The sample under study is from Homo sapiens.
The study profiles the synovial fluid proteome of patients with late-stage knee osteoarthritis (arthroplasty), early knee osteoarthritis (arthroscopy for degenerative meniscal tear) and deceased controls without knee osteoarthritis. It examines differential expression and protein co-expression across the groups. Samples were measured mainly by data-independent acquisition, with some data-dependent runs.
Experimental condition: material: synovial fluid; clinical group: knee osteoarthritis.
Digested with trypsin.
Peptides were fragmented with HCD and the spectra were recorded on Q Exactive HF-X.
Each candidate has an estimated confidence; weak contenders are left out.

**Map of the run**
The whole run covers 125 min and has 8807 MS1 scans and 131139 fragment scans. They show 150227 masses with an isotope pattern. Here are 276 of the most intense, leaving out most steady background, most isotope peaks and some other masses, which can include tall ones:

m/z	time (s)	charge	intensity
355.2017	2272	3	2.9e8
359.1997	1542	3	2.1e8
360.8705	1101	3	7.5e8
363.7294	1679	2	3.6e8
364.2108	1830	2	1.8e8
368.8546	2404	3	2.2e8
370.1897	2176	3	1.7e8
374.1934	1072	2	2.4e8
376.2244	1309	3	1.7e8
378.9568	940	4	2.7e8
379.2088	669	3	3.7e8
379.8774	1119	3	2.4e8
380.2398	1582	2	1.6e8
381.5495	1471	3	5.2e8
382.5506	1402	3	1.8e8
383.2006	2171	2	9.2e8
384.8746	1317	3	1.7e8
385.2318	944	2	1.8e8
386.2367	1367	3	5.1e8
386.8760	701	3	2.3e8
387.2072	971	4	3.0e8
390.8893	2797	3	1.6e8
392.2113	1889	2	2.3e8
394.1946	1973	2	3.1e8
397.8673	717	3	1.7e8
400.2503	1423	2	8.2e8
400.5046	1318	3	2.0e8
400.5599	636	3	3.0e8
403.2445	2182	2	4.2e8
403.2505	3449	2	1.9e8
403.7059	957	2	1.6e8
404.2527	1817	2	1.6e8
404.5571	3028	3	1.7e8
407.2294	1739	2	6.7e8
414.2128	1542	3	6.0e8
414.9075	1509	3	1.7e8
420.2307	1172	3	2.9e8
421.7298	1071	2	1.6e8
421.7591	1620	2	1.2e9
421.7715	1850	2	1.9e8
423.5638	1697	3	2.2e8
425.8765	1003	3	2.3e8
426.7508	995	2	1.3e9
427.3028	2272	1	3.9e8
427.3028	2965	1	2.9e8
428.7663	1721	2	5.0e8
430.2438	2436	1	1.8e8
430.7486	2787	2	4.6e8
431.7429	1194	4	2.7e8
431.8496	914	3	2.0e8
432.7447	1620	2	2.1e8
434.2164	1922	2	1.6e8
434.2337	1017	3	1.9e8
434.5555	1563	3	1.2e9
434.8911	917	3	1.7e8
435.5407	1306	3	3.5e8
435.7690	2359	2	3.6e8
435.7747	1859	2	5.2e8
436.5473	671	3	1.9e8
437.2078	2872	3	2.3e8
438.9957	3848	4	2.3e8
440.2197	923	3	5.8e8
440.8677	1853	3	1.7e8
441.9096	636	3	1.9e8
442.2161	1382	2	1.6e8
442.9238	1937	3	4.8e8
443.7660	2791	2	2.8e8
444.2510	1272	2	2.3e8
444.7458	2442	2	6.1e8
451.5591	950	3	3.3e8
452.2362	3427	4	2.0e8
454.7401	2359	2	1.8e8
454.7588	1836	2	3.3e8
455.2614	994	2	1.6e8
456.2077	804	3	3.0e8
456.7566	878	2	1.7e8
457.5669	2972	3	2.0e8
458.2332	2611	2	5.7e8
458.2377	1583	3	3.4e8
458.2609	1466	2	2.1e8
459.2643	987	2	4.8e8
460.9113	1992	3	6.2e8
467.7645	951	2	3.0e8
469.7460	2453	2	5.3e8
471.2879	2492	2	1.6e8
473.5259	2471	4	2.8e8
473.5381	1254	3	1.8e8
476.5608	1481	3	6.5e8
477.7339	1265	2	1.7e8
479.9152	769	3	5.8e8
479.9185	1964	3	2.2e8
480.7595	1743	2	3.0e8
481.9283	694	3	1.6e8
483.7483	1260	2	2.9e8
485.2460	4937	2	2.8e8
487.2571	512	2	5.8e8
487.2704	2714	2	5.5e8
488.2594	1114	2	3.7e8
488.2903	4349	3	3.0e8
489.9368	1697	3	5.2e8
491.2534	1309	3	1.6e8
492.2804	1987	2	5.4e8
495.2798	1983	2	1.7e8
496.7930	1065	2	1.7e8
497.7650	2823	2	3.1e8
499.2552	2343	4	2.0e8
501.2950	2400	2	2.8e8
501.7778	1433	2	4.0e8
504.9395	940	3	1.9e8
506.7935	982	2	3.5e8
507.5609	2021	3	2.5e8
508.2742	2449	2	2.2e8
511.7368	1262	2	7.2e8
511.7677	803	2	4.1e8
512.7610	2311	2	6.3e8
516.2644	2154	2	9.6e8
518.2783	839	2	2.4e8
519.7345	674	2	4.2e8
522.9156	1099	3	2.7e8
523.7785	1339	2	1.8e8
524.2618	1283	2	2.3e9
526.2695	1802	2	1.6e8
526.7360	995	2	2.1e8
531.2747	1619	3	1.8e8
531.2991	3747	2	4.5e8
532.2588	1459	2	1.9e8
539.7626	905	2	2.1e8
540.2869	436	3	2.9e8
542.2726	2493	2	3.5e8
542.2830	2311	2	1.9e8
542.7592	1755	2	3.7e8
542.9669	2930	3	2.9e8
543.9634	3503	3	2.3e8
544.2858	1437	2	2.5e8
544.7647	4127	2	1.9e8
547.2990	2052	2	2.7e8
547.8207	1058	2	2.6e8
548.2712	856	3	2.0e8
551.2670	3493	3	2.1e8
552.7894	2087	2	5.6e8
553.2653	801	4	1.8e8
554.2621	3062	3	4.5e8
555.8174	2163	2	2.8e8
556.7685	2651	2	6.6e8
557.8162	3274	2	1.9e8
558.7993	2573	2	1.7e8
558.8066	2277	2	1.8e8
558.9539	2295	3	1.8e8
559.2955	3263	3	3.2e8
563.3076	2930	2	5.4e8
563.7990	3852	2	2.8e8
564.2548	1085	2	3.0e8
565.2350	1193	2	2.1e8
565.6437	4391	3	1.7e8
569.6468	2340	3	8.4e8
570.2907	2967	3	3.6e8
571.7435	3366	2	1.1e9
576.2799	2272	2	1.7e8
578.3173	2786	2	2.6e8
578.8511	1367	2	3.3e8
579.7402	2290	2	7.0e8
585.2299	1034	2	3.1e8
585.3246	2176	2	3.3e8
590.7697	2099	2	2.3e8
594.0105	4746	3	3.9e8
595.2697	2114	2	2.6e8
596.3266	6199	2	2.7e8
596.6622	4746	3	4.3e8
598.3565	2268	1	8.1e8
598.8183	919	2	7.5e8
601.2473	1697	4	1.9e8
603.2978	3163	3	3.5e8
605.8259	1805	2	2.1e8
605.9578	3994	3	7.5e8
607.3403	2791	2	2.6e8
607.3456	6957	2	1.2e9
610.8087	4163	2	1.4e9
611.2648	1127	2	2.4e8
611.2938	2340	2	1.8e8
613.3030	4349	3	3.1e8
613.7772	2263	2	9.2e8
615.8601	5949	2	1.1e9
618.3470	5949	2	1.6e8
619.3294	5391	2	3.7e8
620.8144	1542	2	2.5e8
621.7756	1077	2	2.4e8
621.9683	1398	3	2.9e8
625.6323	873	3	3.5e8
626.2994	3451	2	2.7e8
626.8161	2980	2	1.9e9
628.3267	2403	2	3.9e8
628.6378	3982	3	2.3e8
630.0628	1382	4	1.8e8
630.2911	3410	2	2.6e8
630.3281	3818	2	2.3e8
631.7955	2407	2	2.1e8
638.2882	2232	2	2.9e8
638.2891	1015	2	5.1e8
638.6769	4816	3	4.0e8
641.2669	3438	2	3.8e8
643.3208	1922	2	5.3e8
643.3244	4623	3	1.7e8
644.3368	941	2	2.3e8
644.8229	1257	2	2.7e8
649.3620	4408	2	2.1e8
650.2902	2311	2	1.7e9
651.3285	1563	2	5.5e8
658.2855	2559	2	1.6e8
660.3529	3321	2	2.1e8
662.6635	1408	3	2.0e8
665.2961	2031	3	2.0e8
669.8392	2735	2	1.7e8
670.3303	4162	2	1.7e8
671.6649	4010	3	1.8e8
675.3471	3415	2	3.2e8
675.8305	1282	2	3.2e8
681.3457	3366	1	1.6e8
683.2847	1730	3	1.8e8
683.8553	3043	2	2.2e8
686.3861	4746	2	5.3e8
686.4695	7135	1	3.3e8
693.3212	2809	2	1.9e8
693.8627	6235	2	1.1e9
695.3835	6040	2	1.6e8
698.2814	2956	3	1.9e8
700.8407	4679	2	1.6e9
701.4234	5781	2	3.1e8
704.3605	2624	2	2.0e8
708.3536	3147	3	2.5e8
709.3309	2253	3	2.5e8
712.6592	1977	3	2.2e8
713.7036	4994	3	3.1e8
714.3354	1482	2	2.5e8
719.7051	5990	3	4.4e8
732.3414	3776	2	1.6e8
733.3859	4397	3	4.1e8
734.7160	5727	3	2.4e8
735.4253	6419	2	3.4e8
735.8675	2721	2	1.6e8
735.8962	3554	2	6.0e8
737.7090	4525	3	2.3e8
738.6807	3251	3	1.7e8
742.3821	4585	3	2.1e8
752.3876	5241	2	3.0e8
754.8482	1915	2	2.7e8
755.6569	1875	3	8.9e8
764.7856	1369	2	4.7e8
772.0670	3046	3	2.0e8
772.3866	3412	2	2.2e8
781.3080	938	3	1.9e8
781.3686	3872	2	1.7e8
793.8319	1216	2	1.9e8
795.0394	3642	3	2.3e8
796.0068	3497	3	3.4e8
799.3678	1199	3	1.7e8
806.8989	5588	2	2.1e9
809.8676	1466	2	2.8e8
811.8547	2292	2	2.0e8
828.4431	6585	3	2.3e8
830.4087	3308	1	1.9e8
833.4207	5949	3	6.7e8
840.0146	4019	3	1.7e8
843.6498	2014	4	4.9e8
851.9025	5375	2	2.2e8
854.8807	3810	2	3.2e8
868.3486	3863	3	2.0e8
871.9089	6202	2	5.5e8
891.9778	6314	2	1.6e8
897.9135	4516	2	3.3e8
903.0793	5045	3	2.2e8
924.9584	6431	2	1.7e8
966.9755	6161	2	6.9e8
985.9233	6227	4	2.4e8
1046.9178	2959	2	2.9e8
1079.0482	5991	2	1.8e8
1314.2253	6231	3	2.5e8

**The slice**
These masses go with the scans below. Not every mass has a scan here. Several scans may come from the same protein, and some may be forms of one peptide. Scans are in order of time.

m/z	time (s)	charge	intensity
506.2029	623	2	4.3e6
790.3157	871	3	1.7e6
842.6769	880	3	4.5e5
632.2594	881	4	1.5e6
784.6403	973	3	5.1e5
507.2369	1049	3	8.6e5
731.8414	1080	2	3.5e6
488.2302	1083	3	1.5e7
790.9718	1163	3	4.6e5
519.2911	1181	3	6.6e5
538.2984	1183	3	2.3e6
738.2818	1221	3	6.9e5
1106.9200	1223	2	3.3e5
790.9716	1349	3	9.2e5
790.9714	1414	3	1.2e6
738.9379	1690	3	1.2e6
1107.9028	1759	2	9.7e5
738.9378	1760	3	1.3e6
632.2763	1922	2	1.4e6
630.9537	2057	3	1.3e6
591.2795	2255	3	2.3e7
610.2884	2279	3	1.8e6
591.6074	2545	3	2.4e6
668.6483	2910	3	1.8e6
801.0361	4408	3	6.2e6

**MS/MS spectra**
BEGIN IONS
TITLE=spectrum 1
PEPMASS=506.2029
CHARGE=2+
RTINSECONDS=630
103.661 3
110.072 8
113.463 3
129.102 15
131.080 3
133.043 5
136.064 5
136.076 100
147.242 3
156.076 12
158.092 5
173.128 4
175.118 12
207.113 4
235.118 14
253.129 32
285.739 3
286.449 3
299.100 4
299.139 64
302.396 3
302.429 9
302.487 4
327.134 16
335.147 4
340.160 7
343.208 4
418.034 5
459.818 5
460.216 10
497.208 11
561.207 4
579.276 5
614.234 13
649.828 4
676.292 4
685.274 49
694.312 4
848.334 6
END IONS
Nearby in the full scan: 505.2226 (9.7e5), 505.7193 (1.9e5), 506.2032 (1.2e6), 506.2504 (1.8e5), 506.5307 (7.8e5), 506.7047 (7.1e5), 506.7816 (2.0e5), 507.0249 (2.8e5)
Match: YYAGGC(cam)SPH
Conf.: 99%
Protein: Complement component C8 beta chain (C8B, P07358)
Peaks accounted for:
m/z 110.072: imm H
m/z 133.043: imm C(cam)
m/z 136.076: imm Y
m/z 156.076: y1
m/z 235.118: y2-H2O
m/z 253.129: y2
m/z 299.139: a2
m/z 327.134: b2
m/z 340.160: y3
m/z 614.234: y6
m/z 685.274: y7
m/z 848.334: y8

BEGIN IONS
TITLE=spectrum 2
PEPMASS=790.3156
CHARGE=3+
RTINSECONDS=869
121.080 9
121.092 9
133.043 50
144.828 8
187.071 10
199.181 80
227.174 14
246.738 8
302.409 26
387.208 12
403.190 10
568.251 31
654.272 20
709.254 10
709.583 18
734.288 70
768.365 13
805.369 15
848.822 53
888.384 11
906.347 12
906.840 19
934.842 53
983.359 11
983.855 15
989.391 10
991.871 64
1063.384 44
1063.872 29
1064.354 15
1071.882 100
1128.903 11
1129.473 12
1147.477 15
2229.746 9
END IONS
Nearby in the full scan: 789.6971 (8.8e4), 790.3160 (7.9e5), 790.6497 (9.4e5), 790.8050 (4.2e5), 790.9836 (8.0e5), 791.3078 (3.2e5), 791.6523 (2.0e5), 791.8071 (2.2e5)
Match: LLC(cam)NGDNDC(cam)GDQSDEANC(cam)RR
Conf.: 90%
Protein: Complement component C8 beta chain (C8B, P07358)
Peaks accounted for:
m/z 133.043: imm C(cam)
m/z 199.181: a2
m/z 227.174: b2
m/z 387.208: b3
m/z 403.190: y6^2
m/z 568.251: y9^2
m/z 654.272: y11^2
m/z 734.288: y12^2
m/z 805.369: y6
m/z 848.822: y14^2
m/z 906.347: y15^2
m/z 934.842: y16^2
m/z 983.359: y17-NH3^2
m/z 983.855: y17-NH3^2 13C
m/z 991.871: y17^2
m/z 1063.384: y18-NH3^2
m/z 1071.882: y18^2

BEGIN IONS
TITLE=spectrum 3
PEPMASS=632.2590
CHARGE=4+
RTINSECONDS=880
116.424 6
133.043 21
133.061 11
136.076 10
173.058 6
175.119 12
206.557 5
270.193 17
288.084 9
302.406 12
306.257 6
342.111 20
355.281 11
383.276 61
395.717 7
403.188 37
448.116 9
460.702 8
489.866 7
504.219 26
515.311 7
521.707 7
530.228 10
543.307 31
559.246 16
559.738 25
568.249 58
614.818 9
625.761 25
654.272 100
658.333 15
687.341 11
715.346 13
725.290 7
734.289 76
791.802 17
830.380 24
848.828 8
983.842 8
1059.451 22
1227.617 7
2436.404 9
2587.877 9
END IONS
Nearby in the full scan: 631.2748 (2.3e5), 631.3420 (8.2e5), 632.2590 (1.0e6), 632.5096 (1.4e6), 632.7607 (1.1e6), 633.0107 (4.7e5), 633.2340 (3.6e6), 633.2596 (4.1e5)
Compared with scan 2, this peptide measures about 157.08 Da heavier. Shared peaks include that scan's y6^2, y9^2, y11^2, y12^2 and y14^2.
Match: RLLC(cam)N(deam)GDNDC(cam)GDQSDEANC(cam)RR
Conf.: 99%
Protein: Complement component C8 beta chain (C8B, P07358)
Peaks accounted for:
m/z 133.043: imm C(cam)
m/z 175.119: y1
m/z 270.193: b2
m/z 288.084: int(N(deam)GD)
m/z 355.281: a3
m/z 383.276: b3
m/z 403.188: y6^2
m/z 448.116: int(C(cam)N(deam)GD)
m/z 460.702: y7^2
m/z 489.866: y12^3
m/z 504.219: y8^2
m/z 515.311: a4
m/z 530.228: b9^2
m/z 543.307: b4
m/z 559.246: y9-H2O^2
m/z 559.738: y9-NH3^2
m/z 568.249: y9^2
m/z 625.761: y10^2
m/z 654.272: y11^2
m/z 658.333: b5
m/z 734.289: y12^2
m/z 791.802: y13^2
m/z 830.380: b7
m/z 848.828: y14^2
m/z 983.842: y17-NH3^2
m/z 1059.451: b9

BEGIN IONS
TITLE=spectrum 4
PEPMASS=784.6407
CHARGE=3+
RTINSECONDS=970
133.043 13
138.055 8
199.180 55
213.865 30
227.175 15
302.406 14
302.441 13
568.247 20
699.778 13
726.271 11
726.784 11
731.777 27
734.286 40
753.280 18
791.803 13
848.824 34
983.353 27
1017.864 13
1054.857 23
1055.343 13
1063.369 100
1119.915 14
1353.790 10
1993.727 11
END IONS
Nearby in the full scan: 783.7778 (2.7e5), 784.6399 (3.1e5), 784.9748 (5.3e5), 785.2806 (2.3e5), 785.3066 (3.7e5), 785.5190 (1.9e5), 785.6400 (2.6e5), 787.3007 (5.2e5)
Match: LLC(cam)N(-nh3)GDNDC(cam)GDQSDEANC(cam)RR
Conf.: 35%
Protein: Complement component C8 beta chain (C8B, P07358), if the peptide is right
Peaks accounted for:
m/z 133.043: imm C(cam)
m/z 199.180: a2
m/z 227.175: b2
m/z 568.247: y9^2
m/z 734.286: y12^2
m/z 753.280: b7-NH3
m/z 791.803: y13^2
m/z 848.824: y14^2
m/z 983.353: y17^2
m/z 1054.857: y18-NH3^2
m/z 1063.369: y18^2
m/z 1119.915: y19^2

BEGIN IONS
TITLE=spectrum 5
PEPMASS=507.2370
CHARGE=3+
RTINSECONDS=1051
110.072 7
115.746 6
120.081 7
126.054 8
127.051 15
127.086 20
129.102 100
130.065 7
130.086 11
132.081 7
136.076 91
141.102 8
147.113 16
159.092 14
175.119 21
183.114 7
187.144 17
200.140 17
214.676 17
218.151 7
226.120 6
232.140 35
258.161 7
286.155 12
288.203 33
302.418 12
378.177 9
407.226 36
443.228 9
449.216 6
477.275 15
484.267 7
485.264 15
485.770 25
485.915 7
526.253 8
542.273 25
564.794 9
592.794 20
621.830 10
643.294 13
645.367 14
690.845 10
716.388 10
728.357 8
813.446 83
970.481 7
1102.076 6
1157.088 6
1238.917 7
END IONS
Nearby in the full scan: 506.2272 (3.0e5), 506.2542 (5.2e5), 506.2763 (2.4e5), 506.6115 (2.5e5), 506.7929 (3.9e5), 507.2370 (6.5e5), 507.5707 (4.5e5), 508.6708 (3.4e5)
Match: GDYTLNNVH(cam)AC(cam)AK
Conf.: 90%
Protein: Complement component C8 beta chain (C8B, P07358)
Peaks accounted for:
m/z 110.072: imm H
m/z 129.102: y1-H2O
m/z 130.086: y1-NH3
m/z 136.076: imm Y
m/z 147.113: y1
m/z 200.140: y2-H2O
m/z 218.151: y2
m/z 378.177: y3
m/z 449.216: y4
m/z 542.273: y9^2
m/z 592.794: y10^2
m/z 643.294: y5

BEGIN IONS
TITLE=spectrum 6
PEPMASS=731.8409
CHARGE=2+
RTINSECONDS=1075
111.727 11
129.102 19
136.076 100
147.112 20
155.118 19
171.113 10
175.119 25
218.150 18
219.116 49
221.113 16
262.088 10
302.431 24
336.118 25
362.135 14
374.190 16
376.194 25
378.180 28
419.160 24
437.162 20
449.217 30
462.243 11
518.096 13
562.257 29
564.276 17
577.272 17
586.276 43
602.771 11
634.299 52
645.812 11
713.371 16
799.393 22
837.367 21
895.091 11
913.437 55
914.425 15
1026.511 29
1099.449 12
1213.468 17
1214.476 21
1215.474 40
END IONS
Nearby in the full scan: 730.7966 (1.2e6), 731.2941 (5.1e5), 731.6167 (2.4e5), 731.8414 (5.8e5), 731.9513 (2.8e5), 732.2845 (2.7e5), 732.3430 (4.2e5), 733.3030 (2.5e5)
Relative to scan 5, this peptide measures about 57.02 Da lighter. Recurring here: that scan's y1, y2, y3 and y4. Shifted by that mass: that scan's y5 to 586.276.
Match: GDYTLNNVHAC(cam)AK
Conf.: 99%
Protein: Complement component C8 beta chain (C8B, P07358)
Peaks accounted for:
m/z 129.102: y1-H2O
m/z 136.076: imm Y
m/z 147.112: y1
m/z 218.150: y2
m/z 336.118: b3
m/z 378.180: y3
m/z 419.160: b4-H2O
m/z 437.162: b4
m/z 449.217: y4
m/z 586.276: y5
m/z 645.812: y11^2
m/z 799.393: y7
m/z 913.437: y8
m/z 1026.511: y9

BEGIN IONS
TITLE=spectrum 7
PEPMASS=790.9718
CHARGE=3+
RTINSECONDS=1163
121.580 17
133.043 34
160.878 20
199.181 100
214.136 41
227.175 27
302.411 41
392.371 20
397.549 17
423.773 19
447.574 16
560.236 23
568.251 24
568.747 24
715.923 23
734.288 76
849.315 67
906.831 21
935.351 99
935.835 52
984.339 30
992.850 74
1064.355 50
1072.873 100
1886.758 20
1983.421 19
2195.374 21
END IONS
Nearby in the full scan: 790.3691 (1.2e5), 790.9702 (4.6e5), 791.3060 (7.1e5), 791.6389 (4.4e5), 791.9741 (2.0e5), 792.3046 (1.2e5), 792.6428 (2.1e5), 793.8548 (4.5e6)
Against scan 2, this peptide measures about 1.97 Da heavier. Shared peaks include scan 2's b2, y9^2 and y12^2. Moved by the same mass, divided by the ion's charge: that scan's y17^2 to 992.850, y18^2 to 1072.873.
Match: LLC(cam)N(deam)GDN(deam)DC(cam)GDQSDEANC(cam)RR
Conf.: 85%
Protein: Complement component C8 beta chain (C8B, P07358)
Peaks accounted for:
m/z 133.043: imm C(cam)
m/z 199.181: a2
m/z 227.175: b2
m/z 568.251: y9^2
m/z 734.288: y12^2
m/z 849.315: y14^2
m/z 906.831: y15^2
m/z 935.351: y16^2
m/z 984.339: y17-NH3^2
m/z 992.850: y17^2
m/z 1064.355: b9
m/z 1072.873: y18^2

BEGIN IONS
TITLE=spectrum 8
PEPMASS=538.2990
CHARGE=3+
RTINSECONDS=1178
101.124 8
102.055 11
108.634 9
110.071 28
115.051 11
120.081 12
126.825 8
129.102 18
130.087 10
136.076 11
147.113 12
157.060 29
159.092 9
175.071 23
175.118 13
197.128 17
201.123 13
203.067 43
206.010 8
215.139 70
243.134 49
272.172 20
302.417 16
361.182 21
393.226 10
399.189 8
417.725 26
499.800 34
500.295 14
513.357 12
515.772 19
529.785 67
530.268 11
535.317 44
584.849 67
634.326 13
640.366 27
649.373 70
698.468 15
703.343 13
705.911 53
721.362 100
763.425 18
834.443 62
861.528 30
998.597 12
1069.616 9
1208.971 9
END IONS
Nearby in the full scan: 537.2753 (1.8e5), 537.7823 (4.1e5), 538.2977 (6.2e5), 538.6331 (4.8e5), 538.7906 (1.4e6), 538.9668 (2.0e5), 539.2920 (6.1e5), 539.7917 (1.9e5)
Match: SDLEVAHYK(cam)LKPR
Conf.: 85%
Protein: Complement component C8 beta chain (C8B, P07358)
Peaks accounted for:
m/z 102.055: imm E
m/z 110.071: imm H
m/z 136.076: imm Y
m/z 175.071: a2
m/z 175.118: y1
m/z 203.067: b2
m/z 215.139: int(LE-CO)
m/z 243.134: int(LE)
m/z 272.172: y2
m/z 499.800: y7^2
m/z 513.357: y4
m/z 535.317: y8^2
m/z 584.849: y9^2
m/z 640.366: y10-H2O^2
m/z 649.373: y10^2
m/z 698.468: y5
m/z 705.911: y11^2
m/z 763.425: y12^2
m/z 861.528: y6
m/z 998.597: y7
m/z 1069.616: y8

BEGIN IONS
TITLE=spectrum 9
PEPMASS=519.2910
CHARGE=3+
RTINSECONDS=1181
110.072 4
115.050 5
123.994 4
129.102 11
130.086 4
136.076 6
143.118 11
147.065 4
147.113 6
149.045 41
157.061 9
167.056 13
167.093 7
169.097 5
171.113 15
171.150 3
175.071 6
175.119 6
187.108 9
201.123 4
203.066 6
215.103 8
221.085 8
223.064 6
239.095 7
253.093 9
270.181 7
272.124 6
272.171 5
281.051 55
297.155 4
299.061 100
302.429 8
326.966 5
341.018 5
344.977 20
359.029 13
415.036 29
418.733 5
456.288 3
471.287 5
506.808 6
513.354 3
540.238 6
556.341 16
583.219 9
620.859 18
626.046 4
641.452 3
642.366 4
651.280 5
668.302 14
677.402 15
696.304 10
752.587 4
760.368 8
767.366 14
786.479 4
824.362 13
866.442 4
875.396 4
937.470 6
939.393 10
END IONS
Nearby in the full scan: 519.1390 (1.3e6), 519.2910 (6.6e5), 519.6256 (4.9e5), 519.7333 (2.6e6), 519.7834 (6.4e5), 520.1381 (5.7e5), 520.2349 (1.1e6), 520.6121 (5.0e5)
Relative to scan 8, this peptide measures about 57.02 Da lighter. Recurring here: that scan's b2, y1, y2 and y4. Moved by the same mass, divided by the ion's charge: that scan's y5 to 641.452, y7^2 to 471.287, y8^2 to 506.808, y9^2 to 556.341, y10^2 to 620.859.
Match: SDLEVAHYKLKPR
Conf.: 90%
Protein: Complement component C8 beta chain (C8B, P07358)
Peaks accounted for:
m/z 110.072: imm H
m/z 136.076: imm Y
m/z 175.071: a2
m/z 175.119: y1
m/z 203.066: b2
m/z 272.171: y2
m/z 471.287: y7^2
m/z 506.808: y8^2
m/z 513.354: y4
m/z 556.341: y9^2
m/z 620.859: y10^2
m/z 641.452: y5
m/z 677.402: y11^2
Further peaks fit a co-eluting peptide: VDGALC(cam)M(ox)EK [z=2] - y1 147.113, b2 215.103, b3 272.124, y4 583.219, y5 696.304, y7 824.362, y8 939.393

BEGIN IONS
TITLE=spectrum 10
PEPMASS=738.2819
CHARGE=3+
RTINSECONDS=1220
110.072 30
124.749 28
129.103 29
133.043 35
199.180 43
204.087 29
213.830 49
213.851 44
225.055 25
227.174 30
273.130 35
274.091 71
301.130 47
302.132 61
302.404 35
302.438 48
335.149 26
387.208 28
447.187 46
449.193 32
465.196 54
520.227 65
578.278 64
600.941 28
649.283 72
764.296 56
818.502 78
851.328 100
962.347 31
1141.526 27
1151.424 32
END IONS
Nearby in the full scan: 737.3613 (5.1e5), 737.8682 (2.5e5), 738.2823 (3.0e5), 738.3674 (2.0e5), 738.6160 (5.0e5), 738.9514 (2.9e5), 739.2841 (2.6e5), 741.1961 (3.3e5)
Match: LLC(cam)NGDNDC(cam)GDQSDEANC(cam)R
Conf.: 99%
Protein: Complement component C8 beta chain (C8B, P07358)
Peaks accounted for:
m/z 133.043: imm C(cam)
m/z 199.180: a2
m/z 227.174: b2
m/z 335.149: y2
m/z 387.208: b3
m/z 449.193: y3
m/z 520.227: y4
m/z 764.296: y6
m/z 851.328: y7
m/z 962.347: y8-NH3
m/z 1151.424: y10

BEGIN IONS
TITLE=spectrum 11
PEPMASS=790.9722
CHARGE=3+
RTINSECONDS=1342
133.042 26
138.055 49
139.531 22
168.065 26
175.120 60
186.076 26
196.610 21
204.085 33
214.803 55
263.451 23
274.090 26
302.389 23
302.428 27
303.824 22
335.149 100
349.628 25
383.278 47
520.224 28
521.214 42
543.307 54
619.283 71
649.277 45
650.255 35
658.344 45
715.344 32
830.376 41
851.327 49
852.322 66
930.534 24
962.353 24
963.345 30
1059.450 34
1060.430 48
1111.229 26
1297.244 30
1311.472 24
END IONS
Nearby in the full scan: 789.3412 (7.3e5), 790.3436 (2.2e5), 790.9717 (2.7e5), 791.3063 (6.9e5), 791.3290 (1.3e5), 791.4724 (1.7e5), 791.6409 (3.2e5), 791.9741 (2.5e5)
Relative to scan 3, this peptide measures about 155.11 Da lighter. Shared peaks include scan 3's b3, b4, b5, b7, b9 and y1.
Match: RLLC(cam)N(deam)GDNDC(cam)GDQSDEAN(deam)C(cam)R
Conf.: 90%
Also possible: RLLC(cam)N(deam)GDN(deam)DC(cam)GDQSDEANC(cam)R [5%]
Positional isomers that this scan does not fully resolve.
Protein: Complement component C8 beta chain (C8B, P07358)
Peaks accounted for (best match):
m/z 133.042: imm C(cam)
m/z 175.120: y1
m/z 335.149: y2
m/z 383.278: b3
m/z 521.214: y4
m/z 543.307: b4
m/z 650.255: y5
m/z 658.344: b5
m/z 715.344: b6
m/z 830.376: b7
m/z 852.322: y7
m/z 962.353: y8-H2O
m/z 963.345: y8-NH3
m/z 1059.450: b9

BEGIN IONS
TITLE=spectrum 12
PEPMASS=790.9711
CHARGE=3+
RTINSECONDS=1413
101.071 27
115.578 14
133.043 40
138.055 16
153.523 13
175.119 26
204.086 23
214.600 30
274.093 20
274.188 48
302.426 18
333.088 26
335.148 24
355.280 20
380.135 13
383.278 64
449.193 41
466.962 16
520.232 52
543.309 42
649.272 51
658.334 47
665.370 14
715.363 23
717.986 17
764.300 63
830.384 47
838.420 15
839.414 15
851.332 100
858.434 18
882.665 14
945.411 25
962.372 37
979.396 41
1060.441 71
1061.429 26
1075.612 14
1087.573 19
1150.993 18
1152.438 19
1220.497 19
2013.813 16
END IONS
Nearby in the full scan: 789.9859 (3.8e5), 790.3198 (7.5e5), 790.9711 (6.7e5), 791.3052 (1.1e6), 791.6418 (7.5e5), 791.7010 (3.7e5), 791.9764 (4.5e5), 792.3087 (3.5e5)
Same precursor as scan 11. A modification may sit on another residue here, which would move the fragments between the two sites. The peaks in common include that scan's b3, b4, b5, b7, y1 and y2.
Match: RLLC(cam)N(deam)GDN(deam)DC(cam)GDQSDEANC(cam)R
Conf.: 99%
Protein: Complement component C8 beta chain (C8B, P07358)
Peaks accounted for:
m/z 101.071: imm Q
m/z 133.043: imm C(cam)
m/z 175.119: y1
m/z 333.088: int(C(cam)N(deam)G)
m/z 335.148: y2
m/z 355.280: a3
m/z 383.278: b3
m/z 449.193: y3
m/z 520.232: y4
m/z 543.309: b4
m/z 649.272: y5
m/z 658.334: b5
m/z 715.363: b6
m/z 764.300: y6
m/z 830.384: b7
m/z 851.332: y7
m/z 945.411: b8
m/z 962.372: y8-NH3
m/z 979.396: y8
m/z 1060.441: b9

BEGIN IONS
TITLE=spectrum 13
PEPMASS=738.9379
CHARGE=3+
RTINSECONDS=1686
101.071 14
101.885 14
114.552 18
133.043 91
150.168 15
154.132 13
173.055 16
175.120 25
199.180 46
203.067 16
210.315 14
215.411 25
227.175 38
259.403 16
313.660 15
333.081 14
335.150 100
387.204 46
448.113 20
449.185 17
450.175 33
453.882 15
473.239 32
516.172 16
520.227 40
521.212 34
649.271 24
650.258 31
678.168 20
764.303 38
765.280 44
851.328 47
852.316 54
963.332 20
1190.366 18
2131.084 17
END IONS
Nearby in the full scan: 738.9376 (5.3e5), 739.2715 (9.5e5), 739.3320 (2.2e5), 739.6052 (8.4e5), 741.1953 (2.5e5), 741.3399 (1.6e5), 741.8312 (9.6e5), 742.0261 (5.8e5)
Relative to scan 10, the neutral mass is about 1.97 Da heavier. Shared peaks include that scan's b2, b3 and y2.
Match: LLC(cam)N(deam)GDNDC(cam)GDQSDEAN(deam)C(cam)R
Conf.: 60%
Also possible: LLC(cam)NGDN(deam)DC(cam)GDQSDEAN(deam)C(cam)R [25%]
Positional isomers that this scan does not fully resolve.
Protein: Complement component C8 beta chain (C8B, P07358)
Peaks accounted for (best match):
m/z 101.071: imm Q
m/z 133.043: imm C(cam)
m/z 173.055: int(N(deam)G)
m/z 175.120: y1
m/z 199.180: a2
m/z 203.067: int(SD)
m/z 227.175: b2
m/z 335.150: y2
m/z 387.204: b3
m/z 448.113: int(C(cam)N(deam)GD)
m/z 450.175: y3
m/z 521.212: y4
m/z 650.258: y5
m/z 765.280: y6
m/z 852.316: y7
m/z 963.332: y8-NH3

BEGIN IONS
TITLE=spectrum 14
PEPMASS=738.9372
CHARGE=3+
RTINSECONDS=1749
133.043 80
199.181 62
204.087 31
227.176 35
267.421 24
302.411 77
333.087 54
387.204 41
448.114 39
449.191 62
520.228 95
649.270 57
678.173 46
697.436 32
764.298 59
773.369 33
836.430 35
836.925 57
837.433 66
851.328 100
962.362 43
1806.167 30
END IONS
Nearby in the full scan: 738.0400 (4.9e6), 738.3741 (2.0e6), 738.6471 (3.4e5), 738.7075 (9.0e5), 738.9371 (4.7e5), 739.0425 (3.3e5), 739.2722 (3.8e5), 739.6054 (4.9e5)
Relative to scan 10, the neutral mass is about 1.97 Da heavier. Recurring here: scan 10's b2, b3, y3, y4, y6 and y7.
Match: LLC(cam)N(deam)GDN(deam)DC(cam)GDQSDEANC(cam)R
Conf.: 70%
Protein: Complement component C8 beta chain (C8B, P07358), if the peptide is right
Peaks accounted for:
m/z 133.043: imm C(cam)
m/z 199.181: a2
m/z 227.176: b2
m/z 333.087: int(C(cam)N(deam)G)
m/z 387.204: b3
m/z 448.114: int(C(cam)N(deam)GD)
m/z 449.191: y3
m/z 520.228: y4
m/z 649.270: y5
m/z 764.298: y6
m/z 851.328: y7
m/z 962.362: y8-NH3

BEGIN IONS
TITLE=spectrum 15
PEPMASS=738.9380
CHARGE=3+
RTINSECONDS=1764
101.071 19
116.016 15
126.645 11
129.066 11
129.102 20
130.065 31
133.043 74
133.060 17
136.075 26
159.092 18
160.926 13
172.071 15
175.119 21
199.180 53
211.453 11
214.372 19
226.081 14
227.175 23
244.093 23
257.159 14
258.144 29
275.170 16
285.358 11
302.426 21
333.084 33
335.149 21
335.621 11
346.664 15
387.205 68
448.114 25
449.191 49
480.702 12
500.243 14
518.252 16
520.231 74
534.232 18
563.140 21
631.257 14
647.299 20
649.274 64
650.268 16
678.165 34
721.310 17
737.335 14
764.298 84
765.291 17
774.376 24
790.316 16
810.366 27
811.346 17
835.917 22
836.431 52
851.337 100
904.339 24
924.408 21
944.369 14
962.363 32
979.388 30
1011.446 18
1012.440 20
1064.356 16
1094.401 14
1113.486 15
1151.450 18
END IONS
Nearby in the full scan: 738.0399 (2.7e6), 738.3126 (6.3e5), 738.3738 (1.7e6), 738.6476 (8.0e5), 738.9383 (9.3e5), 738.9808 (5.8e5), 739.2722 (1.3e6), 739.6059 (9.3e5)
Against scan 10, the neutral mass is about 1.97 Da heavier. Shared peaks include that scan's b2, b3, y2, y3, y4, y6, y7 and y10.
Match: LLC(cam)N(deam)GDN(deam)DC(cam)GDQSDEANC(cam)R
Conf.: 90%
Protein: Complement component C8 beta chain (C8B, P07358)
Peaks accounted for:
m/z 101.071: imm Q
m/z 133.043: imm C(cam)
m/z 175.119: y1
m/z 199.180: a2
m/z 227.175: b2
m/z 244.093: int(DQ)
m/z 333.084: int(C(cam)N(deam)G)
m/z 335.149: y2
m/z 387.205: b3
m/z 448.114: int(C(cam)N(deam)GD)
m/z 449.191: y3
m/z 520.231: y4
m/z 631.257: y5-H2O
m/z 649.274: y5
m/z 764.298: y6
m/z 851.337: y7
m/z 904.339: b8
m/z 962.363: y8-NH3
m/z 979.388: y8
m/z 1064.356: b9
m/z 1094.401: y9
m/z 1151.450: y10

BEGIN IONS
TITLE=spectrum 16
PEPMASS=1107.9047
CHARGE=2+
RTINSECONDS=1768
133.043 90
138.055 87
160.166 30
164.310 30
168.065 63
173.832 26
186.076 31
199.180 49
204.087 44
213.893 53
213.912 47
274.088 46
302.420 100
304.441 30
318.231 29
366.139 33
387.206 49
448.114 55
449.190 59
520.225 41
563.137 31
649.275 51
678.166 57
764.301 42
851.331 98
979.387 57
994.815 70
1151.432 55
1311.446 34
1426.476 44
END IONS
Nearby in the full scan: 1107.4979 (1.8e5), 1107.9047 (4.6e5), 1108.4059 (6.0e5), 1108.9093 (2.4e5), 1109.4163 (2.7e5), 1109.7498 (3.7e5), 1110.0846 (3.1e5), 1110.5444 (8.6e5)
The same neutral mass as scan 15, in a different charge state and at about the same time. Shared peaks include scan 15's b3, y3, y4, y5, y6, y7, y8 and y10.
Match: LLC(cam)N(deam)GDN(deam)DC(cam)GDQSDEANC(cam)R
Conf.: 90%
Protein: Complement component C8 beta chain (C8B, P07358)
Peaks accounted for:
m/z 133.043: imm C(cam)
m/z 199.180: a2
m/z 387.206: b3
m/z 448.114: int(C(cam)N(deam)GD)
m/z 449.190: y3
m/z 520.225: y4
m/z 649.275: y5
m/z 764.301: y6
m/z 851.331: y7
m/z 979.387: y8
m/z 994.815: y17^2
m/z 1151.432: y10
m/z 1311.446: y11
m/z 1426.476: y12

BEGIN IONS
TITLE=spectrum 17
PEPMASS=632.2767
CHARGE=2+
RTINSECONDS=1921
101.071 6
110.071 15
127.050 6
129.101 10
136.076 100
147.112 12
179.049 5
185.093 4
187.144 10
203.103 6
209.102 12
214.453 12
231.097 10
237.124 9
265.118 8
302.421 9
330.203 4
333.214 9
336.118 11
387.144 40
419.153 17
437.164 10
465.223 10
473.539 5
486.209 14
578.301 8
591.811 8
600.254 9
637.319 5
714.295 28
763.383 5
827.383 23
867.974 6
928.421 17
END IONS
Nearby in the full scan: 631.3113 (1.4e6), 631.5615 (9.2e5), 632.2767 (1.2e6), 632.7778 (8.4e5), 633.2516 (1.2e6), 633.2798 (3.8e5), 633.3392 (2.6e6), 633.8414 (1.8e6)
Against scan 6, this peptide measures about 199.13 Da lighter. Shared peaks include scan 6's b3 and b4. Moved by the same mass: that scan's y3 to 179.049 (y1 here), y5 to 387.144 (y3 here), y7 to 600.254 (y5 here), y8 to 714.295 (y6 here), y9 to 827.383 (y7 here).
Match: GDYTLNNVHAC(cam)
Conf.: 99%
Protein: Complement component C8 beta chain (C8B, P07358)
Peaks accounted for:
m/z 110.071: imm H
m/z 136.076: imm Y
m/z 179.049: y1
m/z 209.102: int(HA)
m/z 237.124: int(YT-CO)
m/z 265.118: int(YT)
m/z 336.118: b3
m/z 387.144: y3
m/z 419.153: b4-H2O
m/z 437.164: b4
m/z 486.209: y4
m/z 600.254: y5
m/z 714.295: y6
m/z 827.383: y7
m/z 928.421: y8

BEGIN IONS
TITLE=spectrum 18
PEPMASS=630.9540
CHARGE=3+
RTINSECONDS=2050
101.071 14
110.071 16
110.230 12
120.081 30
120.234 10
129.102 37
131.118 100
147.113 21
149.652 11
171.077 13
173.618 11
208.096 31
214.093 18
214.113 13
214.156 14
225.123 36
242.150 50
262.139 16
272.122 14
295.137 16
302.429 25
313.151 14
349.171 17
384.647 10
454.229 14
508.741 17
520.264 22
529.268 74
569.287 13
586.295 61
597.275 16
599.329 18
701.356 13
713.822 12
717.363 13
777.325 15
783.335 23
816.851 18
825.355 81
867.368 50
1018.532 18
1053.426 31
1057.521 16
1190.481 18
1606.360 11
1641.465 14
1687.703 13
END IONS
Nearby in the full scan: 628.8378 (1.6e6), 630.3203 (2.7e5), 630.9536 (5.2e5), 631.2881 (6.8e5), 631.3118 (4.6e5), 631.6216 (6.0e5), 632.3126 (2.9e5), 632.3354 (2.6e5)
Match: LQPSQFHGEPC(cam)NFSDK
Conf.: 90%
Protein: Complement component C8 beta chain (C8B, P07358)
Peaks accounted for:
m/z 101.071: imm Q
m/z 110.071: imm H
m/z 120.081: imm F
m/z 129.102: y1-H2O
m/z 147.113: y1
m/z 214.156: a2
m/z 225.123: b2-NH3
m/z 242.150: b2
m/z 262.139: y2
m/z 295.137: int(QPS-H2O)
m/z 313.151: int(QPS)
m/z 349.171: y3
m/z 597.275: int(PSQFH)
m/z 701.356: b6
m/z 816.851: y14-NH3^2
m/z 825.355: y14^2
m/z 867.368: y7
m/z 1053.426: y9
m/z 1190.481: y10

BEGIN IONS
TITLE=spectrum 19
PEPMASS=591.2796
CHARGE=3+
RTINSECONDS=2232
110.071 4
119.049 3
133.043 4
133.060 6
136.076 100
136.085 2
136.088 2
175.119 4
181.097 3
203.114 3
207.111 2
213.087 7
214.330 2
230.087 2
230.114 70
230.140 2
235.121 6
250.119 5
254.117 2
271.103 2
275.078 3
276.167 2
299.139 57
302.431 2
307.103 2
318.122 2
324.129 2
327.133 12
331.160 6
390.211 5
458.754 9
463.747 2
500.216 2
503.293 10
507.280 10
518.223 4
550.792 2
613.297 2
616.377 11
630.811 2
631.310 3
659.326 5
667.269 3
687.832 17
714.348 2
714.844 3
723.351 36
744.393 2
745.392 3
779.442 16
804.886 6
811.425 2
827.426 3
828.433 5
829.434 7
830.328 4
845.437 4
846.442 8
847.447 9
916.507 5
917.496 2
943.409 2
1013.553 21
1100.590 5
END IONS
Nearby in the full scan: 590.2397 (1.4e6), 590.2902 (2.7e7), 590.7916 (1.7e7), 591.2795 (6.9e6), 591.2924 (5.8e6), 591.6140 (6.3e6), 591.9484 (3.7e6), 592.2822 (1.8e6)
Relative to scan 1, the neutral mass is about 760.43 Da heavier. Shared peaks include scan 1's b2. Moved by the same mass: scan 1's y1 to 916.507 (y7 here), y2 to 1013.553 (y8 here), y3 to 1100.590 (y9 here).
Match: YYAGGC(cam)SPHYILNTR
Conf.: 99%
Protein: Complement component C8 beta chain (C8B, P07358)
Peaks accounted for:
m/z 110.071: imm H
m/z 133.043: imm C(cam)
m/z 136.076: imm Y
m/z 175.119: y1
m/z 235.121: int(PH)
m/z 275.078: int(GGC(cam))
m/z 276.167: y2
m/z 299.139: a2
m/z 327.133: b2
m/z 390.211: y3
m/z 458.754: y7^2
m/z 503.293: y4
m/z 507.280: y8^2
m/z 550.792: y9^2
m/z 616.377: y5
m/z 630.811: y10^2
m/z 659.326: y11^2
m/z 687.832: y12^2
m/z 714.348: y13-H2O^2
m/z 714.844: y13-NH3^2
m/z 723.351: y13^2
m/z 779.442: y6
m/z 804.886: y14^2
m/z 916.507: y7
m/z 1013.553: y8
m/z 1100.590: y9

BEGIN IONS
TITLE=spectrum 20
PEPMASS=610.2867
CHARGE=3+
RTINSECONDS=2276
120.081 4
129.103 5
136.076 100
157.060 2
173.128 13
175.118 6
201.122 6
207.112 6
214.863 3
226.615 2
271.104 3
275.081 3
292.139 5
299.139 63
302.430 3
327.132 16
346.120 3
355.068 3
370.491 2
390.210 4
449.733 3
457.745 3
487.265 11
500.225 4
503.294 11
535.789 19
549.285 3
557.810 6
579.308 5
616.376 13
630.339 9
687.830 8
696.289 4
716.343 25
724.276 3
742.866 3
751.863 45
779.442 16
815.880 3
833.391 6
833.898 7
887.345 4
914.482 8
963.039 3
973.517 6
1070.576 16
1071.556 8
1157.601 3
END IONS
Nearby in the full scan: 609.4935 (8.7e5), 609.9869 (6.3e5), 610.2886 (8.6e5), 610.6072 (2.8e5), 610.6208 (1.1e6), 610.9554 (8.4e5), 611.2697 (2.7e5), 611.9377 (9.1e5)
Compared with scan 19, this peptide measures about 57.02 Da heavier. Recurring here: that scan's b2, y1, y3, y4, y5 and y6. Moved by the same mass, divided by the ion's charge: scan 19's y7 to 973.517, y7^2 to 487.265, y8 to 1070.576, y8^2 to 535.789, y9 to 1157.601.
Match: YYAGGC(cam)SPH(cam)YILNTR
Conf.: 90%
Protein: Complement component C8 beta chain (C8B, P07358)
Peaks accounted for:
m/z 136.076: imm Y
m/z 175.118: y1
m/z 275.081: int(GGC(cam))
m/z 292.139: int(PH(cam))
m/z 299.139: a2
m/z 327.132: b2
m/z 346.120: int(AGGC(cam))
m/z 390.210: y3
m/z 487.265: y7^2
m/z 503.294: y4
m/z 535.789: y8^2
m/z 579.308: y9^2
m/z 616.376: y5
m/z 687.830: y11^2
m/z 716.343: y12^2
m/z 742.866: y13-H2O^2
m/z 751.863: y13^2
m/z 779.442: y6
m/z 833.391: y14^2
m/z 833.898: y14^2 13C
m/z 973.517: y7
m/z 1070.576: y8
m/z 1157.601: y9

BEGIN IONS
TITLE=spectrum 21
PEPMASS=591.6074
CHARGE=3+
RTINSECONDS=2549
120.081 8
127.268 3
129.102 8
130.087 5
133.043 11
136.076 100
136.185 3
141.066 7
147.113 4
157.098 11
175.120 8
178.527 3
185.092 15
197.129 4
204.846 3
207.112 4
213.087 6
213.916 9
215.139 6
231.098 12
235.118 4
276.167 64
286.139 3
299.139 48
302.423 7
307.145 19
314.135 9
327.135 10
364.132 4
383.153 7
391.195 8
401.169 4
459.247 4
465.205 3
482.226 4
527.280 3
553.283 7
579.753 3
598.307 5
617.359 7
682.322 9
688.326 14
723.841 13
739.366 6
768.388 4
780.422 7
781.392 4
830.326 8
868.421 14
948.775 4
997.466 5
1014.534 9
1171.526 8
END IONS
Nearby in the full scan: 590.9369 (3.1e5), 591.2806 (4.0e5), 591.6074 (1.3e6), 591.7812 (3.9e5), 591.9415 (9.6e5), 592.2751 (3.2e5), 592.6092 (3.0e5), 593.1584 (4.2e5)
Compared with scan 19, the neutral mass is about 0.98 Da heavier. Shared peaks include that scan's b2, y1 and y2. Moved by the same mass, divided by the ion's charge: scan 19's y3 to 391.195, y5 to 617.359, y6 to 780.422, y7^2 to 459.247, y8 to 1014.534.
Match: YYAGGC(cam)SPHYILN(deam)TR
Conf.: 99%
Protein: Complement component C8 beta chain (C8B, P07358)
Peaks accounted for:
m/z 133.043: imm C(cam)
m/z 136.076: imm Y
m/z 157.098: int(SP-CO)
m/z 175.120: y1
m/z 185.092: int(SP)
m/z 235.118: int(PH)
m/z 276.167: y2
m/z 299.139: a2
m/z 327.135: b2
m/z 391.195: y3
m/z 459.247: y7^2
m/z 617.359: y5
m/z 688.326: y12^2
m/z 723.841: y13^2
m/z 780.422: y6
m/z 1014.534: y8

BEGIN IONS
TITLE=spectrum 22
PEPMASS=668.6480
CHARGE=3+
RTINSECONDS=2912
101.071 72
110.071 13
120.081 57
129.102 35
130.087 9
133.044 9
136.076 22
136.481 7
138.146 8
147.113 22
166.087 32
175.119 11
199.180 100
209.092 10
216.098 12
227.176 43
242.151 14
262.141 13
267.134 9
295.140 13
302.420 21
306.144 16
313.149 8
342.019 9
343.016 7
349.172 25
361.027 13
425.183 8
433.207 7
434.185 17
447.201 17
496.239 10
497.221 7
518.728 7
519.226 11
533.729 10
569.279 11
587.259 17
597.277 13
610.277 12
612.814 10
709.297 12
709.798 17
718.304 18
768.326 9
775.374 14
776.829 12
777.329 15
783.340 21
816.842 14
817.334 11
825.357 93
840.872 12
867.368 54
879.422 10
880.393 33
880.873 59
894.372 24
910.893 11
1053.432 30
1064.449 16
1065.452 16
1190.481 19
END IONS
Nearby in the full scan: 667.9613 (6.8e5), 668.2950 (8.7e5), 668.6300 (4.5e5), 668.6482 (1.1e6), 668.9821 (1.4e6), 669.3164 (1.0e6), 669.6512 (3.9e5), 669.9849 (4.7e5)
Against scan 18, the neutral mass is about 113.08 Da heavier. The peaks in common include that scan's y1, y2, y3, y7, y9, y10 and y14^2.
Match: LLQPSQFHGEPC(cam)NFSDK
Conf.: 99%
Protein: Complement component C8 beta chain (C8B, P07358)
Peaks accounted for:
m/z 101.071: imm Q
m/z 110.071: imm H
m/z 120.081: imm F
m/z 129.102: y1-H2O
m/z 130.087: y1-NH3
m/z 133.044: imm C(cam)
m/z 147.113: y1
m/z 166.087: y3-H2O^2
m/z 199.180: a2
m/z 216.098: int(SQ)
m/z 227.176: b2
m/z 242.151: int(LQ)
m/z 262.141: y2
m/z 295.140: int(QPS-H2O)
m/z 313.149: int(QPS)
m/z 349.172: y3
m/z 425.183: y7-H2O^2
m/z 434.185: y7^2
m/z 496.239: y4
m/z 597.277: int(PSQFH)
m/z 610.277: y5
m/z 776.829: y13^2
m/z 777.329: y13^2 13C
m/z 816.842: y14-NH3^2
m/z 825.357: y14^2
m/z 867.368: y7
m/z 880.873: y15-NH3^2
m/z 1053.432: y9
m/z 1190.481: y10

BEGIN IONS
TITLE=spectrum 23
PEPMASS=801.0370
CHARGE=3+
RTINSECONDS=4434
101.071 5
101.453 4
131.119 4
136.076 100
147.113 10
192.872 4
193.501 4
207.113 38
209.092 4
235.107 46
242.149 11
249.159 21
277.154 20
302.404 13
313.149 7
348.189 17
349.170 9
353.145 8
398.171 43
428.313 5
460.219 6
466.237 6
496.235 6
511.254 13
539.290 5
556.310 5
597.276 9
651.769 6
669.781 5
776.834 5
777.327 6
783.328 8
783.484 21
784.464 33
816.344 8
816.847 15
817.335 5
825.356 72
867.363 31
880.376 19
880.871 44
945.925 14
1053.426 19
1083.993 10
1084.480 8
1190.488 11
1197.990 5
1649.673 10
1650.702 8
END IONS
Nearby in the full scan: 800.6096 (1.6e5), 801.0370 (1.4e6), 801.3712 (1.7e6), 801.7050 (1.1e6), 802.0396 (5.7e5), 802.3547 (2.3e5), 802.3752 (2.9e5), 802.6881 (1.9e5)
Relative to scan 22, this peptide measures about 397.17 Da heavier. The peaks in common include that scan's y1, y3, y4, y7, y9, y10, y13^2 and y14^2.
Match: YAYLLQPSQFHGEPC(cam)NFSDK
Conf.: 99%
Protein: Complement component C8 beta chain (C8B, P07358)
Peaks accounted for:
m/z 101.071: imm Q
m/z 136.076: imm Y
m/z 147.113: y1
m/z 207.113: a2
m/z 235.107: b2
m/z 242.149: int(LQ)
m/z 249.159: int(YL-CO)
m/z 277.154: int(YL)
m/z 313.149: int(QPS)
m/z 348.189: int(AYL)
m/z 349.170: y3
m/z 398.171: b3
m/z 460.219: int(PSQF)
m/z 496.235: y4
m/z 511.254: b4
m/z 597.276: int(PSQFH)
m/z 776.834: y13^2
m/z 816.344: y14-H2O^2
m/z 816.847: y14-NH3^2
m/z 825.356: y14^2
m/z 867.363: y7
m/z 880.376: y15-H2O^2
m/z 880.871: y15-NH3^2
m/z 945.925: y16^2
m/z 1053.426: y9
m/z 1083.993: y18^2
m/z 1190.488: y10
m/z 1649.673: y14

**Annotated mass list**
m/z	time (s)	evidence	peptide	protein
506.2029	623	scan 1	YYAGGC(cam)SPH	C8B
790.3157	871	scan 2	LLC(cam)NGDNDC(cam)GDQSDEANC(cam)RR	C8B
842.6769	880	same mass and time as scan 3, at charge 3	RLLC(cam)N(deam)GDNDC(cam)GDQSDEANC(cam)RR	C8B
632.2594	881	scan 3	RLLC(cam)N(deam)GDNDC(cam)GDQSDEANC(cam)RR	C8B
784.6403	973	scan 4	LLC(cam)N(-nh3)GDNDC(cam)GDQSDEANC(cam)RR (only a guess)	C8B, if the peptide is right
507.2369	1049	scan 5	GDYTLNNVH(cam)AC(cam)AK	C8B
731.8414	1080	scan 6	GDYTLNNVHAC(cam)AK	C8B
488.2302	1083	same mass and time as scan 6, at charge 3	GDYTLNNVHAC(cam)AK	C8B
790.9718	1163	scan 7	LLC(cam)N(deam)GDN(deam)DC(cam)GDQSDEANC(cam)RR	C8B
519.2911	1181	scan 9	SDLEVAHYKLKPR	C8B
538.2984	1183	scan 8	SDLEVAHYK(cam)LKPR	C8B
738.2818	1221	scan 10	LLC(cam)NGDNDC(cam)GDQSDEANC(cam)R	C8B
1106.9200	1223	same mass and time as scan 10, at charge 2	LLC(cam)NGDNDC(cam)GDQSDEANC(cam)R	C8B
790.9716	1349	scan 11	RLLC(cam)N(deam)GDNDC(cam)GDQSDEAN(deam)C(cam)R (site uncertain)	C8B
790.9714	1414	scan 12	RLLC(cam)N(deam)GDN(deam)DC(cam)GDQSDEANC(cam)R	C8B
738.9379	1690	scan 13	LLC(cam)N(deam)GDNDC(cam)GDQSDEAN(deam)C(cam)R (site uncertain)	C8B
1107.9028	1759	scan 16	LLC(cam)N(deam)GDN(deam)DC(cam)GDQSDEANC(cam)R	C8B
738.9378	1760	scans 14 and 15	LLC(cam)N(deam)GDN(deam)DC(cam)GDQSDEANC(cam)R	C8B
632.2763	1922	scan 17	GDYTLNNVHAC(cam)	C8B
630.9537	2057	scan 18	LQPSQFHGEPC(cam)NFSDK	C8B
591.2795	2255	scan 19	YYAGGC(cam)SPHYILNTR	C8B
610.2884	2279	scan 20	YYAGGC(cam)SPH(cam)YILNTR	C8B
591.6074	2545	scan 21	YYAGGC(cam)SPHYILN(deam)TR	C8B
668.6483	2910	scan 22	LLQPSQFHGEPC(cam)NFSDK	C8B
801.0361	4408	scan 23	YAYLLQPSQFHGEPC(cam)NFSDK	C8B

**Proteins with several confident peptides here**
- Scans 1, 2, 3, 5, 6, 7, 8, 9, 10, 11, 12, 13, 15, 16, 17, 18, 19, 20, 21, 22 and 23: 12 peptides of Complement component C8 beta chain (C8B, P07358). These scans cover residues 86-105, 137-157, 195-209, 297-309 and 368-380 of its 591 residues. Scans 4 and 14 may belong here too.